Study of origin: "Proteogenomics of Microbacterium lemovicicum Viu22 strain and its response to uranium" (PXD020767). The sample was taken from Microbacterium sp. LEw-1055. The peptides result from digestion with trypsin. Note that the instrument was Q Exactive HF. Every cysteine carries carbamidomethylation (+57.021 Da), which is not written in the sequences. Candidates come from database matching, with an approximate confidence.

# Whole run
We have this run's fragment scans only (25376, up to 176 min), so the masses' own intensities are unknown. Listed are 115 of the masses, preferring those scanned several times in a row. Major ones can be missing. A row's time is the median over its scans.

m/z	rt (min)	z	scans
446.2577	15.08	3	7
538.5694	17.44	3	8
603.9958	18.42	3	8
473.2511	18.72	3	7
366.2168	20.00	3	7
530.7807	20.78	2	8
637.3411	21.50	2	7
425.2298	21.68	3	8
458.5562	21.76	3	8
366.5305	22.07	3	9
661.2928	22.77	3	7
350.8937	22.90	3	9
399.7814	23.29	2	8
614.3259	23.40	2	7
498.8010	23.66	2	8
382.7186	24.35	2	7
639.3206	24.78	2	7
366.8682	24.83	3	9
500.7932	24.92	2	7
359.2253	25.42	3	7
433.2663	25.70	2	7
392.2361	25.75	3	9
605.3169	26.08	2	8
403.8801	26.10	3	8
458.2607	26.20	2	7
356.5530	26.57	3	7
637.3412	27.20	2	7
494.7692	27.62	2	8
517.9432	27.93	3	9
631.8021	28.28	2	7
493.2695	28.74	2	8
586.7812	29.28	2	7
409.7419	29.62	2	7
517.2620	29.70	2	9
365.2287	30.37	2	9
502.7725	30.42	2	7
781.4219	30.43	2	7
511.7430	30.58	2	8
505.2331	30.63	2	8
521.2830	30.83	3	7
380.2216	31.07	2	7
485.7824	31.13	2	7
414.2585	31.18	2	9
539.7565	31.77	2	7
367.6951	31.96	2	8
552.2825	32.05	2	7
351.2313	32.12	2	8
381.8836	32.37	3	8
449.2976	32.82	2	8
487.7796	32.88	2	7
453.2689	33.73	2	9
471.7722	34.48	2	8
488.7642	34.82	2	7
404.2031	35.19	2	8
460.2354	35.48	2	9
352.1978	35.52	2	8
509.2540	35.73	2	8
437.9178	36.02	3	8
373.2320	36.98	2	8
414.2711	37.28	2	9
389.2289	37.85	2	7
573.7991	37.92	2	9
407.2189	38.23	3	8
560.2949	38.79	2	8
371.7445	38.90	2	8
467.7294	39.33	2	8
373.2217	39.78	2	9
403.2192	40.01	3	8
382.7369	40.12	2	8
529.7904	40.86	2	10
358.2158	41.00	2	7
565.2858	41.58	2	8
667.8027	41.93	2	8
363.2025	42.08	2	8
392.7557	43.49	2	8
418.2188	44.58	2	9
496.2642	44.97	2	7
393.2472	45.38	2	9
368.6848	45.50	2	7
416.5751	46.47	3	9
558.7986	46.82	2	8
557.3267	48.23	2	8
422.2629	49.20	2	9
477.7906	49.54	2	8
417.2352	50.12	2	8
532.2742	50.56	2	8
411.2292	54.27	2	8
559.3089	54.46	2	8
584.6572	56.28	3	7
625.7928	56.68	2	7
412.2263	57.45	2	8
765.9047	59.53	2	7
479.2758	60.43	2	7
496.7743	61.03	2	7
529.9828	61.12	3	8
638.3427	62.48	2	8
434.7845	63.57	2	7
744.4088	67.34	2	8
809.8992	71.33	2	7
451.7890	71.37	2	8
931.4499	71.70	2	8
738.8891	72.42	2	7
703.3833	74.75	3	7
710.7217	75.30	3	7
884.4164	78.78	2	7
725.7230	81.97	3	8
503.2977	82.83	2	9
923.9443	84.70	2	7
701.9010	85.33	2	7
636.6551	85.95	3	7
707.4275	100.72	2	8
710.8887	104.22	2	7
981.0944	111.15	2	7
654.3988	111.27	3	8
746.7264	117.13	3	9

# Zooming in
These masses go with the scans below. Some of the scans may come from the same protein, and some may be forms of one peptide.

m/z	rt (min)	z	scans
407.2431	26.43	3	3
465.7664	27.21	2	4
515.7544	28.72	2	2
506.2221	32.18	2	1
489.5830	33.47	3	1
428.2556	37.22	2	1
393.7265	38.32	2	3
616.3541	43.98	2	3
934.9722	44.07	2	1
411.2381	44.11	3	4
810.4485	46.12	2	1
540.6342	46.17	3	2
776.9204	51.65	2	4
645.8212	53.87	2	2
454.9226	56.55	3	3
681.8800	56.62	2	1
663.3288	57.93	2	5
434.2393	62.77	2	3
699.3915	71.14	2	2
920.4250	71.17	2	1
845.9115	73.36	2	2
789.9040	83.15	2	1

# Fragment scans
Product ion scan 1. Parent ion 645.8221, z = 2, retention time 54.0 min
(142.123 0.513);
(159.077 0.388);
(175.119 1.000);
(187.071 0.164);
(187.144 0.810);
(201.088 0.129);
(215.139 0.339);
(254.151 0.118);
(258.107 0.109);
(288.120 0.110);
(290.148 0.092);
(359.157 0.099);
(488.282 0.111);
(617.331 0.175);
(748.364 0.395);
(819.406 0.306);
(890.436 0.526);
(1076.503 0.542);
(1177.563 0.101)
Fragment ions:
y1: 175.119
y2: 290.148
y4: 488.282
y5: 617.331
y6: 748.364
y7: 819.406
y8: 890.436
y10: 1076.503
y11: 1177.563
b2: 215.139
b3-18: 254.151
a2: 187.144
int. TG: 159.077
int. GE: 187.071
int. EA: 201.088
int. GEA: 258.107
int. TGE: 288.120
int. TGEA: 359.157
Peptide matches:
  ITGEAAMEVVDR (very strong, 99%)

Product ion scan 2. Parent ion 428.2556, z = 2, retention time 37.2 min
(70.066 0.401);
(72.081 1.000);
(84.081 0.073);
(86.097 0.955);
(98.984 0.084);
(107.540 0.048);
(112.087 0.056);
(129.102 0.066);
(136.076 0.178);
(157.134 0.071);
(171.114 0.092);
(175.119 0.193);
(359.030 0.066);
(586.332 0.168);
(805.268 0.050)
Fragment ions:
y1: 175.119
y6: 586.332
b2: 171.114
imm(P): 70.066
imm(V): 72.081
imm(L/I): 86.097
imm(R-17): 112.087
Peptide matches:
  LGVSGPIGR (strong, 90%)
From: TIGR01777 family protein (DC432_01860, A0A2T7WWL9, Microbacterium testaceum)

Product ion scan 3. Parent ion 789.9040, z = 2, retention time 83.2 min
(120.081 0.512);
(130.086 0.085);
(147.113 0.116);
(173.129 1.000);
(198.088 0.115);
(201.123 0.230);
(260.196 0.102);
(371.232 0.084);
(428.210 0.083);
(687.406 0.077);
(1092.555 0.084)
Fragment ions:
y1: 147.113
y2: 260.196
y6: 687.406
y9: 1092.555
b2: 201.123
y1-17: 130.086
y3-18: 371.232
a2: 173.129
int. EANI: 428.210
imm(F): 120.081
Peptide matches:
  SIQSAFEEANIELK (strong, 90%)

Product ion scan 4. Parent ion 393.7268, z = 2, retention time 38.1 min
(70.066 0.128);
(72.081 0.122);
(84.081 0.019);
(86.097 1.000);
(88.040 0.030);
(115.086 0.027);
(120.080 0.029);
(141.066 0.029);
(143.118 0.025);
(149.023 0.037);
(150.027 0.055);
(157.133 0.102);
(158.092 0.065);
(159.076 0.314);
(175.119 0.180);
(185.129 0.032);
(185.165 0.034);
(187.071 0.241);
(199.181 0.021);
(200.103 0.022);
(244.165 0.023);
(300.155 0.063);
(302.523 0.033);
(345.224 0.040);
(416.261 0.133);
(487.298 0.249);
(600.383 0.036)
Fragment ions:
y1: 175.119
y3: 345.224
y4: 416.261
y5: 487.298
y6: 600.383
b2: 187.071
b3: 300.155
y1-17: 158.092
a1: 88.040
a2: 159.076
int. AL-28: 157.133
int. AL: 185.129
int. AAG: 200.103
imm(L/I): 86.097
Peptide matches:
  DALAAGLR (very strong, 99%)

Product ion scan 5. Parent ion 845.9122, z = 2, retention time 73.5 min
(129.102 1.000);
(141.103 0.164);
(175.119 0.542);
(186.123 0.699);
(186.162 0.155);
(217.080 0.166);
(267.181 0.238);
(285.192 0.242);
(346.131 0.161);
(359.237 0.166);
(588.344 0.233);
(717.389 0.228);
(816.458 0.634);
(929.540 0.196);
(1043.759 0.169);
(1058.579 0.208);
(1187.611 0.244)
Fragment ions:
y1: 175.119
y6: 588.344
y7: 717.389
y8: 816.458
y9: 929.540
y10: 1058.579
y11: 1187.611
b2: 217.080
Peptide matches:
  ESATDEEIVEAAVATR (very strong, 98%)
From: Fatty acid ABC transporter ATP-binding/permease protein (RSA3_09435, A0A147F7I0, Microbacterium testaceum)

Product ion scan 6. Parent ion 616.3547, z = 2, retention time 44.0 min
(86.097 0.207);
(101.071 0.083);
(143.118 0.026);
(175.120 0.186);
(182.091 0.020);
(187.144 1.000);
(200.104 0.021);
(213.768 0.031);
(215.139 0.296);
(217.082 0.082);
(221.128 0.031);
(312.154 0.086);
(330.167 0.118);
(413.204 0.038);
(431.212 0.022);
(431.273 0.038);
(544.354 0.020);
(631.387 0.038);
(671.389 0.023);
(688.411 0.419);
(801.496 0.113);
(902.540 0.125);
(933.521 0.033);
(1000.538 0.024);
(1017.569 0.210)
Fragment ions:
y1: 175.120
y4: 431.273
y5: 544.354
y6: 631.387
y7: 688.411
y8: 801.496
y9: 902.540
y10: 1017.569
b2: 215.139
b3: 330.167
b4: 431.212
y7-17: 671.389
y10-17: 1000.538
b3-18: 312.154
b4-18: 413.204
a2: 187.144
int. DT: 217.082
imm(L/I): 86.097
Peptide matches:
  TLDTLGSLAGKR (very strong, 99%)

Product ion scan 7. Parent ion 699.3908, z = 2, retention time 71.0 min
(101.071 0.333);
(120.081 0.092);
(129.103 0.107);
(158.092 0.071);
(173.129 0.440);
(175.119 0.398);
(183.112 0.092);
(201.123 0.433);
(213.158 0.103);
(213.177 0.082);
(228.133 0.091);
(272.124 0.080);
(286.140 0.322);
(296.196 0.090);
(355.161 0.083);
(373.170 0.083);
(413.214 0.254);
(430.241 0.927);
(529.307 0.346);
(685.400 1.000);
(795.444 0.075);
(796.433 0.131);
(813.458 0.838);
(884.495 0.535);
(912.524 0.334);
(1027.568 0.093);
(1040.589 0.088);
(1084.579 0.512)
Fragment ions:
y1: 175.119
y4: 430.241
y5: 529.307
y7: 685.400
y8: 813.458
y9: 912.524
y11: 1084.579
b2: 201.123
y1-17: 158.092
y4-17: 413.214
y8-18: 795.444
y8-17: 796.433
b2-18: 183.112
b3-18: 296.196
a2: 173.129
int. VQ: 228.133
int. GDV: 272.124
int. IGD: 286.140
int. SIGD: 373.170
imm(Q): 101.071
Peptide matches:
  LSIGDVQGVVPASR (very strong, 99%)

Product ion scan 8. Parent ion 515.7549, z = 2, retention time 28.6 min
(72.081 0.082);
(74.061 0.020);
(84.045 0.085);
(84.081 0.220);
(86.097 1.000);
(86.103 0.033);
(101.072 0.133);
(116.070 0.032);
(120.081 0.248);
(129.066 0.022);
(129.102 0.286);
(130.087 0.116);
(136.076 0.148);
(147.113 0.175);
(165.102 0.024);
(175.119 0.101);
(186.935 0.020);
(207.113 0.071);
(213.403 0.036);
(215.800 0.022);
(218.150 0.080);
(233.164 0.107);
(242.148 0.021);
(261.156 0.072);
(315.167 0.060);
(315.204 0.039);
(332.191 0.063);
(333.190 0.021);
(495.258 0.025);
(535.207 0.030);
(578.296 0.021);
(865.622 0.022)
Fragment ions:
y1: 147.113
y3: 332.191
y4: 495.258
b2: 261.156
y1-18: 129.102
y1-17: 130.087
y3-17: 315.167
y5-64: 578.296
a2: 233.164
imm(Q-17): 84.045
imm(K-17): 84.081
imm(L/I): 86.097
imm(Q): 101.072
imm(F): 120.081
imm(Y): 136.076
Peptide matches:
  IFQM[+15.9949]YANK (very strong, 98%)

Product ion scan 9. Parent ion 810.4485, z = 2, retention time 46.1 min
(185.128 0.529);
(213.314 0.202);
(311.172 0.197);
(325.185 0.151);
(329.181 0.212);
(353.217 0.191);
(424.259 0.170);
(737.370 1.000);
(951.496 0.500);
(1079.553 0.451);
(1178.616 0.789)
Fragment ions:
y7: 737.370
y9: 951.496
y10: 1079.553
y11: 1178.616
b2: 185.128
b4-18: 325.185
b5-18: 424.259
int. VQT-18: 311.172
int. VQT: 329.181
Peptide matches:
  IAASVVQTLPEAHAGR (strong, 90%)

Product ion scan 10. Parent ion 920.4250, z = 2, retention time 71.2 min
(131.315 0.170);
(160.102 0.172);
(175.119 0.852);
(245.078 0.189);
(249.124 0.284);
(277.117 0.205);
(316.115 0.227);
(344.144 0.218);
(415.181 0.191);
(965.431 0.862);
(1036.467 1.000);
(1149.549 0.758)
Fragment ions:
y1: 175.119
y8: 965.431
y9: 1036.467
y10: 1149.549
b2: 277.117
a2: 249.124
int. DE: 245.078
int. ADE: 316.115
int. DEV: 344.144
int. ADEV: 415.181
Peptide matches:
  EFADEVIAPQSYEADR (strong, 90%)

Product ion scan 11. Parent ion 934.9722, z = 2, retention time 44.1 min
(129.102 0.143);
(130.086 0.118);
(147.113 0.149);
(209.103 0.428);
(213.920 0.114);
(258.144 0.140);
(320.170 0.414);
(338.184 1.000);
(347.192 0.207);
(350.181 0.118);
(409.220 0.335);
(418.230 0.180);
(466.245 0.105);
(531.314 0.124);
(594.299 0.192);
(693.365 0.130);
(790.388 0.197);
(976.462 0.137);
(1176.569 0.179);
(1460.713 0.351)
Fragment ions:
y1: 147.113
y3: 347.192
y4: 418.230
y5: 531.314
y8: 790.388
y10: 976.462
y12: 1176.569
y15: 1460.713
b3: 338.184
b4: 409.220
b5: 466.245
b6: 594.299
b7: 693.365
y1-18: 129.102
y1-17: 130.086
y2-18: 258.144
b3-18: 320.170
int. HA: 209.103
Peptide matches:
  SIHAGQVTVADGSDLAAEK (very strong, 99%)

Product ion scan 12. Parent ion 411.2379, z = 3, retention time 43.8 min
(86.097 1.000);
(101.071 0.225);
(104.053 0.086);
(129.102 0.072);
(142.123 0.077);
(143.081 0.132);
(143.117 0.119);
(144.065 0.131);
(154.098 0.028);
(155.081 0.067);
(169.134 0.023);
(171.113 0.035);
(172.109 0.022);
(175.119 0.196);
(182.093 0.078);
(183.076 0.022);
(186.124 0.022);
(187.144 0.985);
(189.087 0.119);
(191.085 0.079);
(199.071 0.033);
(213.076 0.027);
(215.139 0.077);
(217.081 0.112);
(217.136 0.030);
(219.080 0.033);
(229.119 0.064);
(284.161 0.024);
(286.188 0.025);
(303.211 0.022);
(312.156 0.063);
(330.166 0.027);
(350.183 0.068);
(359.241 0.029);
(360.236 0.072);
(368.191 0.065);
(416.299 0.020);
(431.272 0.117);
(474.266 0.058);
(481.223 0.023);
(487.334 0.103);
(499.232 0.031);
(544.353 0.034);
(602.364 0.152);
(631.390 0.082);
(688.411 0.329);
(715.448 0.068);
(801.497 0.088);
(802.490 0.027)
Same neutral mass as scan 6, at another charge and at about the same time. Recurring here: that scan's b2, b3, y1, y4, y5, y6, y7 and y8.
Fragment ions:
y1: 175.119
y2: 303.211
y3: 360.236
y4: 431.272
y5: 544.353
y6: 631.390
y7: 688.411
y8: 801.497
b2: 215.139
b3: 330.166
y2-17: 286.188
y3-17(2+): 172.109
b3-18: 312.156
a2: 187.144
int. LG-28: 143.117
int. LG: 171.113
int. GK: 186.124
int. DT-28: 189.087
int. DT-18: 199.071
int. DT: 217.081
int. LD: 229.119
imm(L/I): 86.097
Peptide matches:
  TLDTLGSLAGKR (very strong, 99%)
Probably co-isolated: QAVSMIDAIRK [z=3] - y3 416.299, y4 487.334, y5 602.364, y6 715.448

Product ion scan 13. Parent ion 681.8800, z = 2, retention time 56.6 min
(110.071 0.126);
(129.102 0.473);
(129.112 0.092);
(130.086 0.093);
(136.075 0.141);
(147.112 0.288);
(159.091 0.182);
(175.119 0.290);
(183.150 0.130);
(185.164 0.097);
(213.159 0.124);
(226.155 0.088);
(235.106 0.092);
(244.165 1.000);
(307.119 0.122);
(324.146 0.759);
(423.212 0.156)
Fragment ions:
y1: 147.112
y2: 244.165
b2: 324.146
b3: 423.212
y1-18: 129.102
y1-17: 130.086
y2-18: 226.155
imm(H): 110.071
imm(W): 159.091
Peptide matches:
  WHVQIGSTPIPK (strong, 90%)

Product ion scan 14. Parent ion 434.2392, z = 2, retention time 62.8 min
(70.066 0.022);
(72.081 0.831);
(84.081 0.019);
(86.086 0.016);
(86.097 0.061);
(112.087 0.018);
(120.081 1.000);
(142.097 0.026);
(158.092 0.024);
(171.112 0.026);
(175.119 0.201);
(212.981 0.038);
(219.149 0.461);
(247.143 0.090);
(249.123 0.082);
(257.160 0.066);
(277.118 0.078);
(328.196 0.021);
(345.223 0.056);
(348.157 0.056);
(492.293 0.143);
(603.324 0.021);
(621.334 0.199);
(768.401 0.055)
Fragment ions:
y1: 175.119
y3: 345.223
y4: 492.293
y5: 621.334
y6: 768.401
b2: 247.143
y1-17: 158.092
y2-17: 257.160
y3-17: 328.196
y5-18: 603.324
a2: 219.149
int. AV: 171.112
int. FE-28: 249.123
int. FE: 277.118
int. EFA: 348.157
imm(V): 72.081
imm(R-17): 112.087
imm(F): 120.081
Peptide matches:
  VFEFAVR (very strong, 99%)
From: Sugar phosphate nucleotidyltransferase (NMQ05_06225, A0ACD4B9V6, Microbacterium maritypicum)

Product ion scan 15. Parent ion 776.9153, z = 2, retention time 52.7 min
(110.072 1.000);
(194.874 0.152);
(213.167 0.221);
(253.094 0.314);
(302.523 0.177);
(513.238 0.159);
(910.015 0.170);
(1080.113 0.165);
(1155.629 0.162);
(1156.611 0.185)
Fragment ions:
y11: 1155.629
b4: 513.238
int. HD: 253.094
imm(H): 110.072
Peptide matches:
  FLHDLTGSGHSLLR (weak, 60%)
From: Sugar phosphate nucleotidyltransferase (NMQ05_06225, A0ACD4B9V6, Microbacterium maritypicum), if the peptide is right

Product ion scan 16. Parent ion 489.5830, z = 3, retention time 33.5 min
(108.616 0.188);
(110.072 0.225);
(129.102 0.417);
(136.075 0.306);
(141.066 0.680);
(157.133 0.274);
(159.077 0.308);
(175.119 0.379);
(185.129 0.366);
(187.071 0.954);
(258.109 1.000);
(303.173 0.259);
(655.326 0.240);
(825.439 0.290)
Fragment ions:
y1: 175.119
y3: 303.173
y6: 655.326
y8: 825.439
b2: 187.071
b3: 258.109
a2: 159.077
int. AL-28: 157.133
int. AL: 185.129
imm(H): 110.072
Peptide matches:
  ADAALAEGLNTHAGR (strong, 90%)

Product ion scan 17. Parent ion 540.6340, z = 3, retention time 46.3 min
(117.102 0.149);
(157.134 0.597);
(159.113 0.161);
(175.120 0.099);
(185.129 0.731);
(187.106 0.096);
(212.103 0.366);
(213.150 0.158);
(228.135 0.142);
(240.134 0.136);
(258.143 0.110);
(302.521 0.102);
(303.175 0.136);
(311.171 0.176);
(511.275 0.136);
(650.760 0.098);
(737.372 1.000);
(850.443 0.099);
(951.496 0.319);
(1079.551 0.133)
The same neutral mass as scan 9, in a different charge state and at about the same time. Shared peaks include that scan's b2, y7, y9 and y10.
Fragment ions:
y1: 175.120
y3: 303.175
y5: 511.275
y7: 737.372
y8: 850.443
y9: 951.496
y10: 1079.551
b2: 185.129
a2: 157.134
int. SV-28: 159.113
int. SV: 187.106
int. VQ: 228.135
int. ASV-18: 240.134
int. ASV: 258.143
Peptide matches:
  IAASVVQTLPEAHAGR (very strong, 99%)

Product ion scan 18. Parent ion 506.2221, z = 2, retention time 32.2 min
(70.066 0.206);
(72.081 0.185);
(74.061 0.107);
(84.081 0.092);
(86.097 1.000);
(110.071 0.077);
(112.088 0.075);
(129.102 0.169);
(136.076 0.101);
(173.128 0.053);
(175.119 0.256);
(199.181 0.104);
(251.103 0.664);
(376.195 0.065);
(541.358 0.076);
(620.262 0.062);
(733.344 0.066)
Fragment ions:
y1: 175.119
y4: 376.195
y6: 620.262
y7: 733.344
a2: 251.103
imm(L/I): 86.097
imm(R-17): 112.088
imm(Y): 136.076
Peptide matches:
  DYLDESGGR (very strong, 99%)
From: Guanosine monophosphate reductase (MTE01_01150, A0A4Y3QIZ3, Microbacterium testaceum)

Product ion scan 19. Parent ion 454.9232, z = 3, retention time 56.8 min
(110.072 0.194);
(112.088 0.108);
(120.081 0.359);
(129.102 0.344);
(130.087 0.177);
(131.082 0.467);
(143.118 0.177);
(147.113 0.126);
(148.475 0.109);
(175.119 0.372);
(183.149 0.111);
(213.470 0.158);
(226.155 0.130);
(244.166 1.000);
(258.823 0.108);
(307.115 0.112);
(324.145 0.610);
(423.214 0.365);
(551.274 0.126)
The same neutral mass as scan 13, in a different charge state and at about the same time. Shared peaks include scan 13's b2, b3, y1 and y2.
Fragment ions:
y1: 147.113
y2: 244.166
b2: 324.145
b3: 423.214
b4: 551.274
y1-18: 129.102
y1-17: 130.087
y2-18: 226.155
imm(H): 110.072
Peptide matches:
  WHVQIGSTPIPK (strong, 90%)

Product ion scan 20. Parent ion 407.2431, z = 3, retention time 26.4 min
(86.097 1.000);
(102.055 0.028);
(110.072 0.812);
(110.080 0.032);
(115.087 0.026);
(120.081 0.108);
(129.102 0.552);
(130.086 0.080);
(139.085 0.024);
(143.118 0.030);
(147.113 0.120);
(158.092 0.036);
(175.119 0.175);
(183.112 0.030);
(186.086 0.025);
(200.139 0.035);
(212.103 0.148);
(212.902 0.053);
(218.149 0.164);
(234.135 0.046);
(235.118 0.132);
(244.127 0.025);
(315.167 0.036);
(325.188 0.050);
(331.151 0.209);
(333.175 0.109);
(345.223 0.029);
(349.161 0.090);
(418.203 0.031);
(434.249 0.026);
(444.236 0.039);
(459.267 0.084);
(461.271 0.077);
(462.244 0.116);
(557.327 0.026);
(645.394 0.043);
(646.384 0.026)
Fragment ions:
y1: 147.113
y2: 218.149
y3: 333.175
y4: 461.271
y6: 645.394
b2: 235.118
b3: 349.161
b4: 462.244
y1-18: 129.102
y1-17: 130.086
y2-18: 200.139
y3-18: 315.167
b3-18: 331.151
b4-18: 444.236
a4: 434.249
int. PN: 212.103
int. KD: 244.127
int. PNI: 325.188
imm(L/I): 86.097
imm(H): 110.072
Peptide matches:
  HPNILAIKDAK (very strong, 99%)
From: 4-hydroxy-tetrahydrodipicolinate synthase (dapA, A0A4Y3QHK6, Microbacterium testaceum)

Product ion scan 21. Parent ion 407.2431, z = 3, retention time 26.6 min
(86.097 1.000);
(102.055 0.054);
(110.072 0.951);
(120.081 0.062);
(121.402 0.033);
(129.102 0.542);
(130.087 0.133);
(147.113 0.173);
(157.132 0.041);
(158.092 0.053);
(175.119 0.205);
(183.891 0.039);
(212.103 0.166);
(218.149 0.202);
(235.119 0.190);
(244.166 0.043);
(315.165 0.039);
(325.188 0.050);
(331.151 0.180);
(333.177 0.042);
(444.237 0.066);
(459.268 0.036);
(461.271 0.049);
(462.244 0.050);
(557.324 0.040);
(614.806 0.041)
The same precursor as scan 20 and at about the same time. The peaks in common include that scan's b2, b4, y1, y2, y3 and y4.
Fragment ions:
y1: 147.113
y2: 218.149
y3: 333.177
y4: 461.271
b2: 235.119
b4: 462.244
y1-18: 129.102
y1-17: 130.087
y3-18: 315.165
b3-18: 331.151
b4-18: 444.237
b5-18: 557.324
int. PN: 212.103
int. PNI: 325.188
imm(L/I): 86.097
imm(H): 110.072
Peptide matches:
  HPNILAIKDAK (very strong, 99%)
From: 4-hydroxy-tetrahydrodipicolinate synthase (dapA, A0A4Y3QHK6, Microbacterium testaceum)

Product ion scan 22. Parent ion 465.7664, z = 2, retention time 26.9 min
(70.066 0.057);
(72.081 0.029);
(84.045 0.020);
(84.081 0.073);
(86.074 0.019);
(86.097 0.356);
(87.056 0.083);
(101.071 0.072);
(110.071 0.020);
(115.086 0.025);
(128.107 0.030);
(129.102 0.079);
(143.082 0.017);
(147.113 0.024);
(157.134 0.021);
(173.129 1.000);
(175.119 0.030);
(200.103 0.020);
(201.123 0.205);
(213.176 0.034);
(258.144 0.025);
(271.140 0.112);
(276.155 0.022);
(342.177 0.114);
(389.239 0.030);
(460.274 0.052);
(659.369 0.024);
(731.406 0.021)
Fragment ions:
y1: 147.113
y2: 276.155
y3: 389.239
y4: 460.274
y6: 659.369
b2: 201.123
y1-18: 129.102
y2-18: 258.144
a2: 173.129
int. AA-28: 115.086
int. AA: 143.082
int. AQ: 200.103
int. AAQ: 271.140
int. AAQA: 342.177
imm(E-18): 84.045
imm(K-17): 84.081
imm(L/I): 86.097
imm(Q): 101.071
Peptide matches:
  SLAAQAIEK (very strong, 99%)

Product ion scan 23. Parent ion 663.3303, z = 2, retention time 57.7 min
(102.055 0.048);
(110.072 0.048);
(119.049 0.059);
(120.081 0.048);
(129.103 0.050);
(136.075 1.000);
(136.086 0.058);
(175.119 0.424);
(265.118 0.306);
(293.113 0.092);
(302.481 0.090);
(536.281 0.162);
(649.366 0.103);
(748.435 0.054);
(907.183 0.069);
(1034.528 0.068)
Fragment ions:
y1: 175.119
y4: 536.281
y5: 649.366
y6: 748.435
b2: 293.113
a2: 265.118
imm(E): 102.055
imm(F): 120.081
imm(Y): 136.075
Peptide matches:
  YENGNVIFVDR (very strong, 99%)

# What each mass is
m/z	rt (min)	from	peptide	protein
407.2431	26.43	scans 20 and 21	HPNILAIKDAK	dapA
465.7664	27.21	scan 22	SLAAQAIEK	-
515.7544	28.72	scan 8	IFQM[+15.9949]YANK	-
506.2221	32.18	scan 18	DYLDESGGR	Guanosine monophosphate reductase (A0A4Y3QIZ3)
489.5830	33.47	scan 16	ADAALAEGLNTHAGR	-
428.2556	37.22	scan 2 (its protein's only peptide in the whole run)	LGVSGPIGR	TIGR01777 family protein (A0A2T7WWL9) (rests on one peptide)
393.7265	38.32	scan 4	DALAAGLR	-
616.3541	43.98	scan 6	TLDTLGSLAGKR	-
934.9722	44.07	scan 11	SIHAGQVTVADGSDLAAEK	-
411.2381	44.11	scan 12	TLDTLGSLAGKR	-
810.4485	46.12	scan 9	IAASVVQTLPEAHAGR	-
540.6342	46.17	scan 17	IAASVVQTLPEAHAGR	-
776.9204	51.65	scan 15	FLHDLTGSGHSLLR (uncertain)	Sugar phosphate nucleotidyltransferase (A0ACD4B9V6), if the peptide is right
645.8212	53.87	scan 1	ITGEAAMEVVDR	-
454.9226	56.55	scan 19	WHVQIGSTPIPK	-
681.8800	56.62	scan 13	WHVQIGSTPIPK	-
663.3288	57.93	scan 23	YENGNVIFVDR	-
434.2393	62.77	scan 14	VFEFAVR	Sugar phosphate nucleotidyltransferase (A0ACD4B9V6)
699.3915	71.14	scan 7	LSIGDVQGVVPASR	-
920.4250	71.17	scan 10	EFADEVIAPQSYEADR	-
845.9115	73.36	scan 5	ESATDEEIVEAAVATR	Fatty acid ABC transporter ATP-binding/permease protein (A0A147F7I0)
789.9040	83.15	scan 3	SIQSAFEEANIELK	-